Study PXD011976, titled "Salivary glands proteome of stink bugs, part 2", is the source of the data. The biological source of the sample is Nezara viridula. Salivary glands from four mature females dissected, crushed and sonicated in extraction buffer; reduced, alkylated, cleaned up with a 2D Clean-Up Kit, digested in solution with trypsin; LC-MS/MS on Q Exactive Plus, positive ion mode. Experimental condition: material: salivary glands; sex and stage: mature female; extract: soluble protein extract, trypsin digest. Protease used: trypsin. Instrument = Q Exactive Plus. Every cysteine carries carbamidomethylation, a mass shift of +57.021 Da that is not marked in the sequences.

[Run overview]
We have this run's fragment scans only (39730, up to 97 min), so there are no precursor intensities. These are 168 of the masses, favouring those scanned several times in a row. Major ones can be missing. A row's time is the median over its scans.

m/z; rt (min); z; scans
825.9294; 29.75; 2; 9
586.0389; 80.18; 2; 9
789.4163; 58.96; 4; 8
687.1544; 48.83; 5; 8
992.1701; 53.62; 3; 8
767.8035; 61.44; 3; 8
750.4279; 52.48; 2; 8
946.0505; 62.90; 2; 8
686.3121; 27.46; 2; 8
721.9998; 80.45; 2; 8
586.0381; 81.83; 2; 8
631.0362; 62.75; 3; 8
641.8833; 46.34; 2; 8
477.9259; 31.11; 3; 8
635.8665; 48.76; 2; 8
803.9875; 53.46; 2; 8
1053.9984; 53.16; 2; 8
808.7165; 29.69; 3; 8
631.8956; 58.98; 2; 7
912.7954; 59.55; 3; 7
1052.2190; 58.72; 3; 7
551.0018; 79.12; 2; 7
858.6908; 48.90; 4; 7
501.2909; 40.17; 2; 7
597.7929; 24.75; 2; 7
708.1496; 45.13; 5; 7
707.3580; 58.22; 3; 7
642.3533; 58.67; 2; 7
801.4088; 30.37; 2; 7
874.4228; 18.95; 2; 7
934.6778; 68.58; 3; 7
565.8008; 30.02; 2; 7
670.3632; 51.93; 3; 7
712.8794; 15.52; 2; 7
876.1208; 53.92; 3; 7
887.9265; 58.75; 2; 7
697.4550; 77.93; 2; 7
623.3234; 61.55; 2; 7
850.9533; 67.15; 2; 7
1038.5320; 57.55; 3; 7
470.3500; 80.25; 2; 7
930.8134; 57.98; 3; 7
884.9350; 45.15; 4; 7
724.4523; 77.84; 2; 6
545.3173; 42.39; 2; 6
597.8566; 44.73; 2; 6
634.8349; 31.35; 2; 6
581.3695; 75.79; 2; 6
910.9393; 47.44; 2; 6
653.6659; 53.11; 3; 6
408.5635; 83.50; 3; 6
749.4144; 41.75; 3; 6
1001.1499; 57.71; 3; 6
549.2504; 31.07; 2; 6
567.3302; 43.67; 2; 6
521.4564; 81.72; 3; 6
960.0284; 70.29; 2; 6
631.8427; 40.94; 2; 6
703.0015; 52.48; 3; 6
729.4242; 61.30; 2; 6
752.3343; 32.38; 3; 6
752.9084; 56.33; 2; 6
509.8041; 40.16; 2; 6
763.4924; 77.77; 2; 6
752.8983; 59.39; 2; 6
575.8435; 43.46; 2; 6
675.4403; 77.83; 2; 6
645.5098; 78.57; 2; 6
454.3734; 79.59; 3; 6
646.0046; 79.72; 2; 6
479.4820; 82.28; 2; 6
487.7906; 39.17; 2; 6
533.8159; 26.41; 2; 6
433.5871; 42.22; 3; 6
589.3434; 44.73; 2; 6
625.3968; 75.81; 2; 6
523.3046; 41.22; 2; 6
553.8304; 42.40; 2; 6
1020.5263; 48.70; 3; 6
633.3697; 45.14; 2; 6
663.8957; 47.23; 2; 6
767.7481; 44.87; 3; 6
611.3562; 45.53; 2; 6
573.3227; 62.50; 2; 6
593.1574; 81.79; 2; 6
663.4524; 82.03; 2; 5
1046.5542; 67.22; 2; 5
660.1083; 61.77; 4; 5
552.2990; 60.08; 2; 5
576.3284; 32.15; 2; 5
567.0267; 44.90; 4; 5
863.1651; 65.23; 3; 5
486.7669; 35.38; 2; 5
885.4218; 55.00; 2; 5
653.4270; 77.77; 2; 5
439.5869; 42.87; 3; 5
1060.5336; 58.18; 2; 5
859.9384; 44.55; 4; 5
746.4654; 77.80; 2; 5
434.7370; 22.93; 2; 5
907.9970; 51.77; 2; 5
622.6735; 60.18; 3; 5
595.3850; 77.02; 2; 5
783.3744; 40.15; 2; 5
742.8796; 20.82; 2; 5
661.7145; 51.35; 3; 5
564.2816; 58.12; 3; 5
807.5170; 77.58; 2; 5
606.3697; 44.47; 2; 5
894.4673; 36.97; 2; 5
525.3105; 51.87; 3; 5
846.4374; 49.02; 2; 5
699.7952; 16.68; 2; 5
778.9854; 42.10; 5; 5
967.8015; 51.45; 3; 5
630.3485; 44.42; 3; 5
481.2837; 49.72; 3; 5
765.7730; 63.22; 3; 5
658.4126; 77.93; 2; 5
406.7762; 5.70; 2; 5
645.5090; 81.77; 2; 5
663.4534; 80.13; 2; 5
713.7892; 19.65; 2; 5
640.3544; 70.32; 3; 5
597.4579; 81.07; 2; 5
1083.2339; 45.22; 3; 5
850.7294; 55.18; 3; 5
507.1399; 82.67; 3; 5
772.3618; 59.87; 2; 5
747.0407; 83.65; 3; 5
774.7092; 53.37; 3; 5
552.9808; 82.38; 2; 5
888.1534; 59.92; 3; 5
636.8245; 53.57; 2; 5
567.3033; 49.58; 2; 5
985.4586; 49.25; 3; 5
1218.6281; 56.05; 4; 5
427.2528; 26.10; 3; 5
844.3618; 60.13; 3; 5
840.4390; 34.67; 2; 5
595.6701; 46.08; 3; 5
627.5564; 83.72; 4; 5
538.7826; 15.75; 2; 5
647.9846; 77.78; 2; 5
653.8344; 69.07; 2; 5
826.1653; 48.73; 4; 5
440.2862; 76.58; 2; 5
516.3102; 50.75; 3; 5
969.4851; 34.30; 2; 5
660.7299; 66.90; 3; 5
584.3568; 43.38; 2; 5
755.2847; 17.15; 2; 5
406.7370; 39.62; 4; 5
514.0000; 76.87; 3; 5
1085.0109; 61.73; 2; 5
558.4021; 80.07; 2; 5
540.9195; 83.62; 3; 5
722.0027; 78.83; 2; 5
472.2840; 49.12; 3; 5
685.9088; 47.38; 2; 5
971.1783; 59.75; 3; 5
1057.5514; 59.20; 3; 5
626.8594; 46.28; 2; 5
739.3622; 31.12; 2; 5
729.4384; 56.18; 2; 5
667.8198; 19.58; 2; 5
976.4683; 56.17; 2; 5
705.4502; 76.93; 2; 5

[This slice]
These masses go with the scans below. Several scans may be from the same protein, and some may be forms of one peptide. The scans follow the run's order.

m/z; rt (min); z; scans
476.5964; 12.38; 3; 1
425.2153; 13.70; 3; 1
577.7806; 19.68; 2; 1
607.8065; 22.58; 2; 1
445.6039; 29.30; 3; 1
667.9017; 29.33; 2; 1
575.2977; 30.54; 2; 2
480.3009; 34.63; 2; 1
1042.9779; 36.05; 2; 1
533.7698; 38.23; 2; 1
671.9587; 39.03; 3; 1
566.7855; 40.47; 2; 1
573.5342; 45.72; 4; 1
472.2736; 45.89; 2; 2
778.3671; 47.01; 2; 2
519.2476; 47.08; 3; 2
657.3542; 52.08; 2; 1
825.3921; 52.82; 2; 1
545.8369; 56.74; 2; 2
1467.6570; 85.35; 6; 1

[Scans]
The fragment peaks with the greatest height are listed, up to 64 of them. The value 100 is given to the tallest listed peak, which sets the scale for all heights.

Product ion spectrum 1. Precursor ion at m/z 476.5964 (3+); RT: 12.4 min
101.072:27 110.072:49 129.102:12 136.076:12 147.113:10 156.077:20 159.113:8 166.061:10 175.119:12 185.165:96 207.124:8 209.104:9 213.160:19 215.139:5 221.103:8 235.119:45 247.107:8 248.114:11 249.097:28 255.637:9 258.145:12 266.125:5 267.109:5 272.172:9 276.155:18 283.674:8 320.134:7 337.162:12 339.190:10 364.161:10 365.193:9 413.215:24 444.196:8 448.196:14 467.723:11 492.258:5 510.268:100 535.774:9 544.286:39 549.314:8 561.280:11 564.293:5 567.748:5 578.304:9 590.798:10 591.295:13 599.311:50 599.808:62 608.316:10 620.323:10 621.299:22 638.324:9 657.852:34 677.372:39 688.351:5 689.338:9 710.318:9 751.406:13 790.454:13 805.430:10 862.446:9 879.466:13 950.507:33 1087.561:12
Shortlist:
#1 LVQHAQIQPHEK: 99%
Fragment matches: 101.07 is Imm-Q; 110.07 is Imm-H; 129.10 is y1-H2O; 147.11 is y1; 185.17 is a2; 207.12 is internal PH-CO; 209.10 is internal HA; 213.16 is b2; 235.12 is internal PH; 249.10 is internal HE-H2O; 255.64 is y4^2; 258.15 is y2-H2O; 266.13 is internal QH; 267.11 is internal HE; 276.16 is y2; 337.16 is internal QHA; 339.19 is b6^2; 364.16 is internal PHE; 365.19 is internal VQH; 413.22 is y3; 492.26 is y4-H2O; 510.27 is y4; 535.77 is y9-NH3^2; 544.29 is y9^2; 549.31 is b5; 599.31 is y10-H2O^2; 599.81 is y10-NH3^2; 608.32 is y10^2; 620.32 is y5-H2O; 621.30 is y5-NH3; 638.32 is y5; 657.85 is y11^2; 677.37 is b6; 751.41 is y6; 790.45 is b7; 862.45 is y7-NH3; 879.47 is y7; 950.51 is y8; 1087.56 is y9

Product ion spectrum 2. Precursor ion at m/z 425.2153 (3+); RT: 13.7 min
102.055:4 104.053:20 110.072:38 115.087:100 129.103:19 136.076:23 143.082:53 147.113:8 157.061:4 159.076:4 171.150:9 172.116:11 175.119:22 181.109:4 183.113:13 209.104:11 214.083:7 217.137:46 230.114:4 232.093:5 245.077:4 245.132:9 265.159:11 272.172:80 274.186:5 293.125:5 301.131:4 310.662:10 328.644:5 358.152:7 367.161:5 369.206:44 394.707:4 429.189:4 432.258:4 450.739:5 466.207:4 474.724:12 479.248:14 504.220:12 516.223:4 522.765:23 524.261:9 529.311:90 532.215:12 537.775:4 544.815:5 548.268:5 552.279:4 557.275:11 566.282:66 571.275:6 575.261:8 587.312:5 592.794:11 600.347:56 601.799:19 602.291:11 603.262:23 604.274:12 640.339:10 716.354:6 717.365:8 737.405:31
Shortlist:
#1 AASSGYHAPASVR: 99%
Fragment matches: 110.07 is Imm-H; 115.09 is a2; 136.08 is Imm-Y; 143.08 is b2; 159.08 is internal AS; 175.12 is y1; 181.11 is internal HA-CO; 209.10 is internal HA; 214.08 is internal SSG-H2O; 230.11 is b3; 232.09 is internal SSG; 265.16 is y5^2; 274.19 is y2; 301.13 is internal YH; 328.64 is b7-H2O^2; 358.15 is internal GYH; 369.21 is y7^2; 429.19 is internal GYHA; 432.26 is y4; 450.74 is y8^2; 479.25 is y9^2; 522.77 is y10^2; 529.31 is y5; 557.28 is y11-H2O^2; 566.28 is y11^2; 592.79 is y12-H2O^2; 600.35 is y6; 601.80 is y12^2; 737.41 is y7

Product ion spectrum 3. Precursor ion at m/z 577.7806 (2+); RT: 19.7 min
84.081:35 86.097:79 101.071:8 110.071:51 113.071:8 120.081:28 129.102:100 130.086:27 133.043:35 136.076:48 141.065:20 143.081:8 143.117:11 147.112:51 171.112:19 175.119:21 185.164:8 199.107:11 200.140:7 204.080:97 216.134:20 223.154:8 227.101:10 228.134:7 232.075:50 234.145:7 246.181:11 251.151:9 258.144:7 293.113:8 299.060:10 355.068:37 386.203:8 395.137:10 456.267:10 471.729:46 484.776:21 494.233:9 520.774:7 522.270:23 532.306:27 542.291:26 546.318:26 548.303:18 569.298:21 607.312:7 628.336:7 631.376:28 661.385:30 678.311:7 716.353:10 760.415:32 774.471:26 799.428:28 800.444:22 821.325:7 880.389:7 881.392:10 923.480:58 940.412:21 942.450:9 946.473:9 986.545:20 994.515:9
Shortlist:
#1 CAYEVTNAVK: 99%
Fragment matches: 84.08 is Imm-K-NH3; 129.10 is y1-H2O; 130.09 is y1-NH3; 133.04 is a1; 136.08 is Imm-Y; 147.11 is y1; 204.08 is a2; 232.08 is b2; 246.18 is y2; 258.14 is y5-NH3^2; 386.20 is internal VTNA; 395.14 is b3; 532.31 is y5; 631.38 is y6; 760.42 is y7; 923.48 is y8; 994.52 is y9

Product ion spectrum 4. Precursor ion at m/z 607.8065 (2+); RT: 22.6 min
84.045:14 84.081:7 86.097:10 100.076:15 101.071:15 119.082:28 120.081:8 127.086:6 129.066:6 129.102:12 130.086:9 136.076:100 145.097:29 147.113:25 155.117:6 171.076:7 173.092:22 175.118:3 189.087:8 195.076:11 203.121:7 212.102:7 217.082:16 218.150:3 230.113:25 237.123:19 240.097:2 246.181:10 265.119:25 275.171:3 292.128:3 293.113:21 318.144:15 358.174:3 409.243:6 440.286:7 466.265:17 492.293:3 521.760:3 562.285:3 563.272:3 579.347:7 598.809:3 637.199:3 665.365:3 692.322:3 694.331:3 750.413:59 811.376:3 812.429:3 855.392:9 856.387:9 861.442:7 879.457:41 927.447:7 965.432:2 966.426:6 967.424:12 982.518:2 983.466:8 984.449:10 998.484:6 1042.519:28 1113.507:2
Shortlist:
#1 ATYEGNIGYVK: 99%
Fragment matches: 84.05 is Imm-E-H2O; 84.08 is Imm-K-NH3; 86.10 is Imm-L/I; 129.10 is y1-H2O; 130.09 is y1-NH3; 136.08 is Imm-Y; 145.10 is a2; 147.11 is y1; 173.09 is b2; 237.12 is internal TY-CO; 246.18 is y2; 265.12 is internal TY; 293.11 is internal YE; 318.14 is b3-H2O; 409.24 is y3; 466.27 is y4; 521.76 is y9^2; 579.35 is y5; 750.41 is y7; 861.44 is y8-H2O; 879.46 is y8; 1042.52 is y9

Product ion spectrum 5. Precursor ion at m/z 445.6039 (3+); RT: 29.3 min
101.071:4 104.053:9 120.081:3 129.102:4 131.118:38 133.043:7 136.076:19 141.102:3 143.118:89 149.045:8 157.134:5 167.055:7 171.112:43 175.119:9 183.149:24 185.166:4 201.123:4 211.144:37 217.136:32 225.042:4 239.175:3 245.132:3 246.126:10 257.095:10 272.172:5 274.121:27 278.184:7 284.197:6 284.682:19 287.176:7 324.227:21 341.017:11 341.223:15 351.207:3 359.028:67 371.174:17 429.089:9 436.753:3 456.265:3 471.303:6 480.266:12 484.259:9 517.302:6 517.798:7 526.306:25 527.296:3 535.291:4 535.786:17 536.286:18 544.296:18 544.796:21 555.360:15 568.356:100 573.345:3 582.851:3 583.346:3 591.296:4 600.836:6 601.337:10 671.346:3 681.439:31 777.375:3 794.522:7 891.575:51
Shortlist:
#1 AVLCPILPAKPR: 99%
Fragment matches: 133.04 is Imm-C(cam); 143.12 is a2; 171.11 is b2; 175.12 is y1; 183.15 is internal PI-CO; 211.14 is internal PI; 246.13 is internal LC-CO; 272.17 is y2; 274.12 is internal LC; 284.20 is b3; 284.68 is y5^2; 324.23 is internal PIL; 341.22 is y6^2; 351.21 is y9^3; 371.17 is internal LCP; 471.30 is y4; 484.26 is internal LCPI; 517.80 is y9-NH3^2; 526.31 is y9^2; 568.36 is y5; 582.85 is y10^2; 681.44 is y6; 794.52 is y7; 891.58 is y8

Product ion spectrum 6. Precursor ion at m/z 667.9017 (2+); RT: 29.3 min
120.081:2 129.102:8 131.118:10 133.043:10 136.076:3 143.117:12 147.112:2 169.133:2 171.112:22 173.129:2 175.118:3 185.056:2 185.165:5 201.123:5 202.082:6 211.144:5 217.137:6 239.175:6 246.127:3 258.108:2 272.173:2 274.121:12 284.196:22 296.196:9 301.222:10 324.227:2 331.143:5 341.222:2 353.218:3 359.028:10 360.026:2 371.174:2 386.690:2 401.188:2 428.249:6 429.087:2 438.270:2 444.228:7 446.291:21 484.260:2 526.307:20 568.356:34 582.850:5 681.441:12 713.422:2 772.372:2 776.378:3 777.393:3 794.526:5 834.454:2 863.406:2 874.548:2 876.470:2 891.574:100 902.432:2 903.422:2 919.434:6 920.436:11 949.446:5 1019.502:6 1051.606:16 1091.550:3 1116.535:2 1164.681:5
Same neutral mass as scan 5, in a different charge state and at about the same time. Shared peaks include that scan's y2, y5, y6, y6^2, y7, y8, y9^2 and y10^2.
Shortlist:
#1 AVLCPILPAKPR: 99%
Fragment matches: 133.04 is Imm-C(cam); 143.12 is a2; 171.11 is b2; 175.12 is y1; 211.14 is internal PI; 246.13 is internal LC-CO; 272.17 is y2; 274.12 is internal LC; 284.20 is b3; 324.23 is internal PIL; 341.22 is y6^2; 371.17 is internal LCP; 444.23 is b4; 446.29 is y8^2; 484.26 is internal LCPI; 526.31 is y9^2; 568.36 is y5; 582.85 is y10^2; 681.44 is y6; 794.53 is y7; 874.55 is y8-NH3; 891.57 is y8; 1051.61 is y9; 1164.68 is y10

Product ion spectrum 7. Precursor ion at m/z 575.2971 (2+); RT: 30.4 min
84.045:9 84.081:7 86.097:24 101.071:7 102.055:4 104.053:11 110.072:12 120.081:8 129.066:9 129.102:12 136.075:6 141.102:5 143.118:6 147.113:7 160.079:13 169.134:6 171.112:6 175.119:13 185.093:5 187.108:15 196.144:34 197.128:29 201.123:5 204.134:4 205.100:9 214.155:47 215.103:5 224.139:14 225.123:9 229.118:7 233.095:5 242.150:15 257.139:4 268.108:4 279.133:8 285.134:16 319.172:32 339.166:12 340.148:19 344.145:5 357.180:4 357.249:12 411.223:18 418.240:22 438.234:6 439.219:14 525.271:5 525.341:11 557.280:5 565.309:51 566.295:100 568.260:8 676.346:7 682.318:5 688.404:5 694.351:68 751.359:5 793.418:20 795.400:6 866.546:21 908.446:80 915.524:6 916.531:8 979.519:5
Shortlist:
#1 QIDVEFVGSR: 99%
Fragment matches: 84.05 is Imm-E-H2O; 86.10 is Imm-L/I; 101.07 is a1; 102.06 is Imm-E; 120.08 is Imm-F; 175.12 is y1; 187.11 is internal DV-CO; 201.12 is internal ID-CO; 214.16 is a2; 215.10 is internal DV; 224.14 is b2-H2O; 225.12 is b2-NH3; 229.12 is internal ID; 242.15 is b2; 319.17 is y3; 339.17 is b3-H2O; 340.15 is b3-NH3; 344.15 is internal DVE; 357.18 is b3; 418.24 is y4; 438.23 is b4-H2O; 439.22 is b4-NH3; 565.31 is y5; 566.30 is parent-H2O^2; 568.26 is b5-NH3; 676.35 is y6-H2O; 694.35 is y6; 793.42 is y7; 908.45 is y8
Probably co-isolated: MTGGLYPAPLK/2 at m/z 574.31, with 147.11 is y1; 233.10 is b2; 357.25 is y3; 525.34 is y5; 688.40 is y6; 915.52 is y9

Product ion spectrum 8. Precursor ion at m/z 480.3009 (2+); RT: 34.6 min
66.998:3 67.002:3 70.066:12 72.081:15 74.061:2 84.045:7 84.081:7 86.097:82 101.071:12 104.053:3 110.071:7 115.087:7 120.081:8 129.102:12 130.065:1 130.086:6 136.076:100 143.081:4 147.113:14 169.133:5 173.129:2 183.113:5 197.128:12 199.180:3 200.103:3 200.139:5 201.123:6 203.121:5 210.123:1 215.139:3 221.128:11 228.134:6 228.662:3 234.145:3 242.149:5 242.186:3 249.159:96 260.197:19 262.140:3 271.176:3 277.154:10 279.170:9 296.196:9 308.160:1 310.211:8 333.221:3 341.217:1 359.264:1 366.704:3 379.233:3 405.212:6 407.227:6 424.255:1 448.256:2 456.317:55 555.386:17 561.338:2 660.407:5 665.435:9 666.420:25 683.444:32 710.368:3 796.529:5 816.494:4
Shortlist:
#1 YIQVPVLK: 99%
Fragment matches: 70.07 is Imm-P; 72.08 is Imm-V; 84.05 is Imm-Q-NH3; 84.08 is Imm-K-NH3; 86.10 is Imm-L/I; 101.07 is Imm-Q; 129.10 is y1-H2O; 130.09 is y1-NH3; 136.08 is Imm-Y; 147.11 is y1; 169.13 is internal VP-CO; 197.13 is internal VP; 200.14 is internal QV-CO; 228.13 is internal QV; 228.66 is y4^2; 242.15 is internal IQ; 242.19 is y2-H2O; 249.16 is a2; 260.20 is y2; 277.15 is b2; 296.20 is internal VPV; 310.21 is internal PVL; 341.22 is internal IQV; 359.26 is y3; 405.21 is b3; 424.26 is internal QVPV; 456.32 is y4; 555.39 is y5; 666.42 is y6-NH3; 683.44 is y6; 796.53 is y7

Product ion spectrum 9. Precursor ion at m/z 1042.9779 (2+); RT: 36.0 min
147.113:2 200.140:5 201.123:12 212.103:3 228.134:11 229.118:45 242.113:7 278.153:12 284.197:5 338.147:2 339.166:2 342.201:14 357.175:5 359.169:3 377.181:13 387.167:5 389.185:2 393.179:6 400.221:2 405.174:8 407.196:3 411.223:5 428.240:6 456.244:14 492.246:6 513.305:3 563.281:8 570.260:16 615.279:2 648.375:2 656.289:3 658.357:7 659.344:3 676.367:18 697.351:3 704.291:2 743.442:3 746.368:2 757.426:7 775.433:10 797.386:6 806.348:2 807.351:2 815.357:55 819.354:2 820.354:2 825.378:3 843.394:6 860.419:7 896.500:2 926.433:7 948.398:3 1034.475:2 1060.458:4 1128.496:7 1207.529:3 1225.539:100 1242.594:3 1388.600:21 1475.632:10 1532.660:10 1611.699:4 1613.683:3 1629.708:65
Shortlist:
#1 VELNPGSYPSDENIYEMK: 99%
Fragment matches: 147.11 is y1; 200.14 is internal LN-CO; 201.12 is a2; 212.10 is internal NP; 228.13 is internal LN; 229.12 is b2; 242.11 is internal PGS; 278.15 is y2; 339.17 is internal ELN-H2O; 342.20 is b3; 357.18 is internal ELN; 389.19 is y3-H2O; 405.17 is internal PGSY; 407.20 is y3; 456.24 is b4; 570.26 is y4; 656.29 is internal PSDENI; 697.35 is b7; 797.39 is y6; 806.35 is y14-H2O^2; 815.36 is y14^2; 843.39 is b8-NH3; 860.42 is b8; 926.43 is y7; 1128.50 is y9; 1207.53 is y10-H2O; 1225.54 is y10; 1388.60 is y11; 1475.63 is y12; 1532.66 is y13; 1611.70 is y14-H2O; 1629.71 is y14

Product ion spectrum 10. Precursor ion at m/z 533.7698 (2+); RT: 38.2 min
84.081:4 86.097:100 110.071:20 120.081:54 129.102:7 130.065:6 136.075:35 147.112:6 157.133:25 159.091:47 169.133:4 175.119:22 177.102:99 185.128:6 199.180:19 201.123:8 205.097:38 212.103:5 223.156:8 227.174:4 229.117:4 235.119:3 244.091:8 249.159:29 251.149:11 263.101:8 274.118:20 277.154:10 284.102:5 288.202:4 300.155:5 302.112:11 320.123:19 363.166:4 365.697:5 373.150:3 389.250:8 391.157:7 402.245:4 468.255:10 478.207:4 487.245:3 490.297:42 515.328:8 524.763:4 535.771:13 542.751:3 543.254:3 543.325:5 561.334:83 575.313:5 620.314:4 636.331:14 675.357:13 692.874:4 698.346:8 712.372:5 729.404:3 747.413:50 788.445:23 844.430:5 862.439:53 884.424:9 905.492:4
Shortlist:
#1 GFDWATTIR: 99%
Fragment matches: 86.10 is Imm-L/I; 120.08 is Imm-F; 159.09 is Imm-W; 175.12 is y1; 177.10 is a2; 205.10 is b2; 263.10 is internal FD; 288.20 is y2; 302.11 is b3-H2O; 320.12 is b3; 365.70 is y6-NH3^2; 373.15 is internal DWA; 389.25 is y3; 490.30 is y4; 524.76 is parent-H2O^2; 543.33 is y5-H2O; 561.33 is y5; 729.40 is y6-H2O; 747.41 is y6; 844.43 is y7-H2O; 862.44 is y7

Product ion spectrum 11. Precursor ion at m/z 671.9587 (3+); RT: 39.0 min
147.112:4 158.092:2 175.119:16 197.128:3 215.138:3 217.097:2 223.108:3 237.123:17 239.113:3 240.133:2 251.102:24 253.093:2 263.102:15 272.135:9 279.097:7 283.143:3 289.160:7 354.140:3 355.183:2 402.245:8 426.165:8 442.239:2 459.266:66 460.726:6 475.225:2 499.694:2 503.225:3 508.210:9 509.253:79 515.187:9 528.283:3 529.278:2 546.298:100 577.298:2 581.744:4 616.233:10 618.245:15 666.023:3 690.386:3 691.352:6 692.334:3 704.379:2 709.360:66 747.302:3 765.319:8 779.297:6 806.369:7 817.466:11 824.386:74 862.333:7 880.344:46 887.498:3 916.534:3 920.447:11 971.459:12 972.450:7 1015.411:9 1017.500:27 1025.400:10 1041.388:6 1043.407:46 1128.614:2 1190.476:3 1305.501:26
Shortlist:
#1 TYTHDFDYFDYSGINR: 99%
Fragment matches: 158.09 is y1-NH3; 175.12 is y1; 223.11 is internal YS-CO; 237.12 is a2; 239.11 is internal TH; 251.10 is internal YS; 253.09 is internal HD; 263.10 is internal DF; 272.14 is y2-NH3; 279.10 is internal DY; 289.16 is y2; 354.14 is internal THD; 355.18 is y6^2; 402.25 is y3; 426.17 is internal FDY; 442.24 is y4-NH3; 459.27 is y4; 475.23 is a4; 503.23 is b4; 515.19 is internal HDFD; 528.28 is y5-H2O; 546.30 is y5; 618.25 is b5; 691.35 is y6-H2O; 692.33 is y6-NH3; 709.36 is y6; 747.30 is b6-H2O; 765.32 is b6; 806.37 is y7-H2O; 824.39 is y7; 862.33 is b7-H2O; 880.34 is b7; 971.46 is y8; 1015.41 is a8; 1025.40 is b8-H2O; 1043.41 is b8; 1190.48 is b9; 1305.50 is b10

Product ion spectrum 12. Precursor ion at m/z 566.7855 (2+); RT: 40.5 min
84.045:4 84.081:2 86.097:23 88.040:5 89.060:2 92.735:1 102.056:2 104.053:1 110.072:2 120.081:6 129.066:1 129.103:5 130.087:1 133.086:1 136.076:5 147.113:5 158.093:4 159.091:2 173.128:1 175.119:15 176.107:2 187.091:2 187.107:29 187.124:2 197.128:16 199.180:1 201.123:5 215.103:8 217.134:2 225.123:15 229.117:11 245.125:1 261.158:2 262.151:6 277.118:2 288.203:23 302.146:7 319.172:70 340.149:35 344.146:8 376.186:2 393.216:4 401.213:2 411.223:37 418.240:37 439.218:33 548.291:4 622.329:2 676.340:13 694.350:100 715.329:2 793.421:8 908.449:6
Against scan 7, this peptide measures about 17.02 Da lighter. Shared peaks include that scan's y1, y3, y4, y6, y7 and y8. Moved by the same mass: scan 7's b2 to 225.12, b3 to 340.15.
Shortlist:
#1 [Gln->pyro-Glu]-QIDVEFVGSR: 99%
Fragment matches: 84.05 is a1; 86.10 is Imm-L/I; 88.04 is Imm-D; 102.06 is Imm-E; 120.08 is Imm-F; 158.09 is y1-NH3; 175.12 is y1; 187.11 is internal DV-CO; 197.13 is a2; 201.12 is internal ID-CO; 215.10 is internal DV; 225.12 is b2; 229.12 is internal ID; 245.13 is y2-NH3; 262.15 is y2; 277.12 is internal EF; 302.15 is y3-NH3; 319.17 is y3; 340.15 is b3; 344.15 is internal DVE; 376.19 is internal VEF; 401.21 is y4-NH3; 411.22 is a4; 418.24 is y4; 439.22 is b4; 676.34 is y6-H2O; 694.35 is y6; 715.33 is b6; 793.42 is y7; 908.45 is y8

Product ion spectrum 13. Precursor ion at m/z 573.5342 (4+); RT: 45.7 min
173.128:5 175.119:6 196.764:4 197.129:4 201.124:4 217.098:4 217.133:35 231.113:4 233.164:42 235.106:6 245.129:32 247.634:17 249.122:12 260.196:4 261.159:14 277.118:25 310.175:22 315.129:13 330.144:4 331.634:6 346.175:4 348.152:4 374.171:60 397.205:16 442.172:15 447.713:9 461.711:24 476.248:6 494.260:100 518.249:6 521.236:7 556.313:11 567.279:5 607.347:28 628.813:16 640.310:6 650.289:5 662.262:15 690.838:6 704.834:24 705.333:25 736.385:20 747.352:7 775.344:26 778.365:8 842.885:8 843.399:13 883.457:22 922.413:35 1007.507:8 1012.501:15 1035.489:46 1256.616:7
Shortlist:
#1 FLGSHEGGHIPFEFELPSYK: 99%
Fragment matches: 217.13 is internal PF-CO; 233.16 is a2; 245.13 is internal PF; 247.63 is y4^2; 249.12 is internal FE-CO; 261.16 is b2; 277.12 is internal FE; 310.18 is y2; 330.14 is internal PSY-H2O; 348.15 is internal PSY; 374.17 is internal PFE; 397.21 is y3; 461.71 is b9^2; 476.25 is y4-H2O; 494.26 is y4; 518.25 is b10^2; 521.24 is internal PFEF; 607.35 is y5; 628.81 is y10^2; 640.31 is b12^2; 704.83 is b13^2; 705.33 is b13^2 M+1; 736.39 is y6; 778.37 is b14^2; 842.89 is b15^2; 883.46 is y7; 922.41 is b9; 1007.51 is a10; 1012.50 is y8; 1035.49 is b10; 1256.62 is y10

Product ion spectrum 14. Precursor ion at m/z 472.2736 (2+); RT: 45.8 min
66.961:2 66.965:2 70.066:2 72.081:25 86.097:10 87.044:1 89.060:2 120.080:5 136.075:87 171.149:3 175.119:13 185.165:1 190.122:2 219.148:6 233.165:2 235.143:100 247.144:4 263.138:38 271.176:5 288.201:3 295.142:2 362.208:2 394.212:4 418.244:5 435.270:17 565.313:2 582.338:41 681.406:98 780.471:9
Shortlist:
#1 YVVFFIR: 99%
Fragment matches: 72.08 is Imm-V; 86.10 is Imm-L/I; 120.08 is Imm-F; 136.08 is Imm-Y; 175.12 is y1; 219.15 is internal VF-CO; 235.14 is a2; 247.14 is internal VF; 263.14 is b2; 271.18 is y2-NH3; 288.20 is y2; 295.14 is internal FF; 362.21 is b3; 394.21 is internal VFF; 418.24 is y3-NH3; 435.27 is y3; 565.31 is y4-NH3; 582.34 is y4; 681.41 is y5; 780.47 is y6

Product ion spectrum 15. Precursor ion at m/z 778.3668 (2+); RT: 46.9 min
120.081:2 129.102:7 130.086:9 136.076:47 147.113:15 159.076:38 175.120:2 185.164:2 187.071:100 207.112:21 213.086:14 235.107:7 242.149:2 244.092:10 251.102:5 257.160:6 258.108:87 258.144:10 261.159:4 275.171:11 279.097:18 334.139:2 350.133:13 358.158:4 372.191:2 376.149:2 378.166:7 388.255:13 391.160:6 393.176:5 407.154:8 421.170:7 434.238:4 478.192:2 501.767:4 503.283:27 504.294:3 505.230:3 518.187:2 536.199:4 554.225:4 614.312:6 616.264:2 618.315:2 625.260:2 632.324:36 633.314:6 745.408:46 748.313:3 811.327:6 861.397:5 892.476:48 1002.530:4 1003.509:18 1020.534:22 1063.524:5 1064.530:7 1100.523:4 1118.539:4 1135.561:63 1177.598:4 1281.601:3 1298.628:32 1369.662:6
Shortlist:
#1 DAAYDQFLEDLQK: 99%
Fragment matches: 120.08 is Imm-F; 129.10 is y1-H2O; 130.09 is y1-NH3; 136.08 is Imm-Y; 147.11 is y1; 159.08 is a2; 187.07 is b2; 207.11 is internal AY-CO; 235.11 is internal AY; 242.15 is internal LQ; 244.09 is internal DQ; 251.10 is internal YD-CO; 257.16 is y2-H2O; 258.11 is b3; 258.14 is y2-NH3; 261.16 is internal FL; 275.17 is y2; 279.10 is internal YD; 350.13 is internal AYD; 358.16 is internal LED; 388.26 is y3; 391.16 is internal DQF; 393.18 is a4; 407.15 is internal YDQ; 421.17 is b4; 478.19 is internal AYDQ; 501.77 is y8-H2O^2; 503.28 is y4; 505.23 is internal FLED; 518.19 is b5-H2O; 536.20 is b5; 554.23 is internal YDQF; 614.31 is y5-H2O; 632.32 is y5; 745.41 is y6; 811.33 is b7; 892.48 is y7; 1002.53 is y8-H2O; 1003.51 is y8-NH3; 1020.53 is y8; 1118.54 is y9-NH3; 1135.56 is y9; 1281.60 is y10-NH3; 1298.63 is y10; 1369.66 is y11

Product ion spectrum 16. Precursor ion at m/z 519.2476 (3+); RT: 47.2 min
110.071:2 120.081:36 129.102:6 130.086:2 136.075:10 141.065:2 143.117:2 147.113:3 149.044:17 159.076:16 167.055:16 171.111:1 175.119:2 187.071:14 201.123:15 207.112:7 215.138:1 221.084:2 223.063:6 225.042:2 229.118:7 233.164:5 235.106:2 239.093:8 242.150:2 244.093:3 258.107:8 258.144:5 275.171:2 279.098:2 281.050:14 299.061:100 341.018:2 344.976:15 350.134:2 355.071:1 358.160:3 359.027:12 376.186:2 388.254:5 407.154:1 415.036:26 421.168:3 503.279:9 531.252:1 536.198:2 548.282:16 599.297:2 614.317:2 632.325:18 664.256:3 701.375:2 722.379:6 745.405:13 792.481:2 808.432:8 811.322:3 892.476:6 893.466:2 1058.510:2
The same neutral mass as scan 15, at another charge and at about the same time. Recurring here: that scan's b7, y1, y2, y3, y4, y5, y6 and y7.
Shortlist:
#1 DAAYDQFLEDLQK: 99%
Fragment matches: 120.08 is Imm-F; 129.10 is y1-H2O; 130.09 is y1-NH3; 136.08 is Imm-Y; 147.11 is y1; 159.08 is a2; 187.07 is b2; 258.11 is b3; 258.14 is y2-NH3; 275.17 is y2; 350.13 is internal AYD; 358.16 is internal LED; 388.25 is y3; 407.15 is internal YDQ; 421.17 is b4; 503.28 is y4; 536.20 is b5; 614.32 is y5-H2O; 632.33 is y5; 664.26 is b6; 745.41 is y6; 811.32 is b7; 892.48 is y7

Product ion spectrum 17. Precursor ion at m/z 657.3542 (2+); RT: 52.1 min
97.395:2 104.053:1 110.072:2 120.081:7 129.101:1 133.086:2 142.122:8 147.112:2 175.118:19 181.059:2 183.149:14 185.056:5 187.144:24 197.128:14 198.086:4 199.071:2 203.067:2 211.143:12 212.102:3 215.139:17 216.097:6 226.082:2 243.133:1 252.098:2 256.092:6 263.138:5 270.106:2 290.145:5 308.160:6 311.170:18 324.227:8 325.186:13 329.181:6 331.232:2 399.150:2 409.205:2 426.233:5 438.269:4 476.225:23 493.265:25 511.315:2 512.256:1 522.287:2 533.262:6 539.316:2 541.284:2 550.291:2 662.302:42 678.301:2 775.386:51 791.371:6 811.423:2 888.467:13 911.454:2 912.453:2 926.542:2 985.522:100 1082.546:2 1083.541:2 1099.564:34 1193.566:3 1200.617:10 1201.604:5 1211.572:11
Shortlist:
#1 ITNPILWWDR: 99%
Fragment matches: 175.12 is y1; 183.15 is internal PI-CO; 187.14 is a2; 197.13 is b2-H2O; 198.09 is internal TN-H2O; 211.14 is internal PI; 212.10 is internal NP; 215.14 is b2; 216.10 is internal TN; 290.15 is y2; 311.17 is b3-H2O; 324.23 is internal PIL; 325.19 is internal NPI; 329.18 is b3; 409.21 is b4-NH3; 426.23 is b4; 438.27 is internal NPIL; 476.23 is y3; 493.27 is y7^2; 522.29 is b5-NH3; 539.32 is b5; 541.28 is y8-H2O^2; 550.29 is y8^2; 662.30 is y4; 775.39 is y5; 888.47 is y6; 985.52 is y7; 1082.55 is y8-NH3; 1083.54 is y8-NH3 M+1; 1099.56 is y8; 1200.62 is y9

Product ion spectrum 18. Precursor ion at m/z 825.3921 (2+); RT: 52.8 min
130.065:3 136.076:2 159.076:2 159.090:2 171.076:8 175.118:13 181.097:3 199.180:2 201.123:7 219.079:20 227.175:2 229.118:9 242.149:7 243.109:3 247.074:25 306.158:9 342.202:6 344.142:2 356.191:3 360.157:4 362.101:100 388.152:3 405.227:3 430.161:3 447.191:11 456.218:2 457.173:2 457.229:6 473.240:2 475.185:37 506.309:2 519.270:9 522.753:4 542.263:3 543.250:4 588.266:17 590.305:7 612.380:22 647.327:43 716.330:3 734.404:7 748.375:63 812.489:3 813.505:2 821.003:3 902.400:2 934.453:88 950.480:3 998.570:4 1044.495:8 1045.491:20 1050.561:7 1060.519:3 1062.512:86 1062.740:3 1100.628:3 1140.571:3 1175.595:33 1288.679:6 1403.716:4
Shortlist:
#1 DMDLLQWTGANVMR: 99%
Fragment matches: 159.08 is internal TG; 159.09 is Imm-W; 175.12 is y1; 199.18 is internal LL-CO; 201.12 is internal DL-CO; 219.08 is a2; 227.18 is internal LL; 229.12 is internal DL; 242.15 is internal LQ; 243.11 is internal GAN; 247.07 is b2; 306.16 is y2; 342.20 is internal DLL; 360.16 is internal MDL; 362.10 is b3; 405.23 is y3; 447.19 is a4; 457.17 is b4-H2O; 473.24 is internal MDLL; 475.19 is b4; 519.27 is y4; 522.75 is y9-H2O^2; 588.27 is b5; 590.31 is y5; 647.33 is y6; 716.33 is b6; 748.38 is y7; 902.40 is b7; 934.45 is y8; 1044.50 is y9-H2O; 1045.49 is y9-NH3; 1062.51 is y9; 1175.60 is y10; 1288.68 is y11; 1403.72 is y12

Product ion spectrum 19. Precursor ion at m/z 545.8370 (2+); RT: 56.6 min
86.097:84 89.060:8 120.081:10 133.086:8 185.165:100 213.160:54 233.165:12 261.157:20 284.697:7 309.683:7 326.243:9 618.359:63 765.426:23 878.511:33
Shortlist:
#1 LVLFPFLNK: 99%
Fragment matches: 86.10 is Imm-L/I; 120.08 is Imm-F; 185.17 is a2; 213.16 is b2; 261.16 is y2; 309.68 is y5^2; 326.24 is b3; 618.36 is y5; 765.43 is y6; 878.51 is y7

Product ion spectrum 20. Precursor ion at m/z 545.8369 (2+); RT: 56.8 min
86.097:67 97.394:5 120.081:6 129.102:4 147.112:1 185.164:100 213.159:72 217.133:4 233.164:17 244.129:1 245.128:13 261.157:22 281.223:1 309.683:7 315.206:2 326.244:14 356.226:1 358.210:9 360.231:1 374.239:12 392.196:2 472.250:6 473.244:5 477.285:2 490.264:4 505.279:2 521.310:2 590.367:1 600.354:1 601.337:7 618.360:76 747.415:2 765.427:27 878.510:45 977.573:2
The same precursor as scan 19 and at about the same time. Recurring here: that scan's b2, b3, y2, y5, y5^2, y6 and y7.
Shortlist:
#1 LVLFPFLNK: 99%
Fragment matches: 86.10 is Imm-L/I; 120.08 is Imm-F; 129.10 is y1-H2O; 147.11 is y1; 185.16 is a2; 213.16 is b2; 217.13 is internal FP-CO; 244.13 is y2-NH3; 245.13 is internal FP; 261.16 is y2; 309.68 is y5^2; 326.24 is b3; 356.23 is y3-H2O; 358.21 is internal LFP; 374.24 is y3; 392.20 is internal FPF; 505.28 is internal LFPF; 521.31 is y4; 601.34 is y5-NH3; 618.36 is y5; 765.43 is y6; 878.51 is y7; 977.57 is y8

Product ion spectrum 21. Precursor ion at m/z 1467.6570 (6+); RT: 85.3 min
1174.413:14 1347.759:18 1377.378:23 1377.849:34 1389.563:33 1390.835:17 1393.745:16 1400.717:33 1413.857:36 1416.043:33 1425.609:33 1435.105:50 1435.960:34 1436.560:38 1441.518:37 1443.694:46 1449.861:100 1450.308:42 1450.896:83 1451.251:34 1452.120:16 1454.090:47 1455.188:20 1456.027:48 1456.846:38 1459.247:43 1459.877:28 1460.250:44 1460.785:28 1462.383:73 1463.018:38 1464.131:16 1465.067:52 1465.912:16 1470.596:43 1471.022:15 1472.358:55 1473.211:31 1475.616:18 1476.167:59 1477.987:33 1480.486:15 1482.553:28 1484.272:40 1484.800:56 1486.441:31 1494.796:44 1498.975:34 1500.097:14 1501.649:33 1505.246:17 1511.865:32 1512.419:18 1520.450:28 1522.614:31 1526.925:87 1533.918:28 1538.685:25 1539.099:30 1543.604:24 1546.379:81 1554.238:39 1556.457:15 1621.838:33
Shortlist: none found

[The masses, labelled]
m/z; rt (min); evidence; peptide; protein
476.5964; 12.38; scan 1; LVQHAQIQPHEK; Protein ROP (A0A9P0HFN6)
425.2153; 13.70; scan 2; AASSGYHAPASVR; Protein ROP (A0A9P0HFN6)
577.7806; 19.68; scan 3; CAYEVTNAVK; Protein ROP (A0A9P0HFN6)
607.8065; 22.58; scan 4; ATYEGNIGYVK; Beta-glucuronidase (A0A9P0MPG5)
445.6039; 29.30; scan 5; AVLCPILPAKPR; Ras-related protein Rac1 (A0A9P0E649)
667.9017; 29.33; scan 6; AVLCPILPAKPR; Ras-related protein Rac1 (A0A9P0E649)
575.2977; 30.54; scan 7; QIDVEFVGSR; ADF-H domain-containing protein (A0A9P0E4W6)
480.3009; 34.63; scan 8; YIQVPVLK; Protein YIF1 (A0A9P0E5Z4)
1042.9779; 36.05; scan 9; VELNPGSYPSDENIYEMK; Beta-glucuronidase (A0A9P0MPG5)
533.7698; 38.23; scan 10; GFDWATTIR; Beta-glucuronidase (A0A9P0MPG5)
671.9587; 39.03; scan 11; TYTHDFDYFDYSGINR; Beta-glucuronidase (A0A9P0MPG5)
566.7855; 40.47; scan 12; [Gln->pyro-Glu]-QIDVEFVGSR; ADF-H domain-containing protein (A0A9P0E4W6)
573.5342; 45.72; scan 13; FLGSHEGGHIPFEFELPSYK; Beta-glucuronidase (A0A9P0MPG5)
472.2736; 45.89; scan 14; YVVFFIR; ADF-H domain-containing protein (A0A9P0E4W6)
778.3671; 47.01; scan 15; DAAYDQFLEDLQK; ADF-H domain-containing protein (A0A9P0E4W6)
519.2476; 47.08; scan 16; DAAYDQFLEDLQK; ADF-H domain-containing protein (A0A9P0E4W6)
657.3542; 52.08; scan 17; ITNPILWWDR; Beta-glucuronidase (A0A9P0MPG5)
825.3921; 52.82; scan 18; DMDLLQWTGANVMR; Beta-glucuronidase (A0A9P0MPG5)
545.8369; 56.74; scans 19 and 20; LVLFPFLNK; Protein YIF1 (A0A9P0E5Z4)
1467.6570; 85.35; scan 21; not assigned; -

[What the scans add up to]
- Scans 1, 2 and 3: 3 peptides of Protein ROP (NEZAVI_LOCUS10218, A0A9P0HFN6). These scans cover residues 412-423, 493-505 and 539-548 of its 574 residues.
- Scans 4, 9, 10, 11, 13, 17 and 18: 7 peptides of Beta-glucuronidase (NEZAVI_LOCUS7816, A0A9P0MPG5). These scans cover residues 128-147, 181-196, 216-226, 262-271, 286-303 and 340-362 of its 615 residues.
- Scans 7, 12, 14, 15 and 16: 3 peptides of ADF-H domain-containing protein (NEZAVI_LOCUS66, A0A9P0E4W6). These scans cover residues 40-46 and 50-72 of its 118 residues.
- Scans 8, 19 and 20: 2 peptides of Protein YIF1 (NEZAVI_LOCUS3652, A0A9P0E5Z4). These scans cover residues 119-126 and 142-150 of its 330 residues.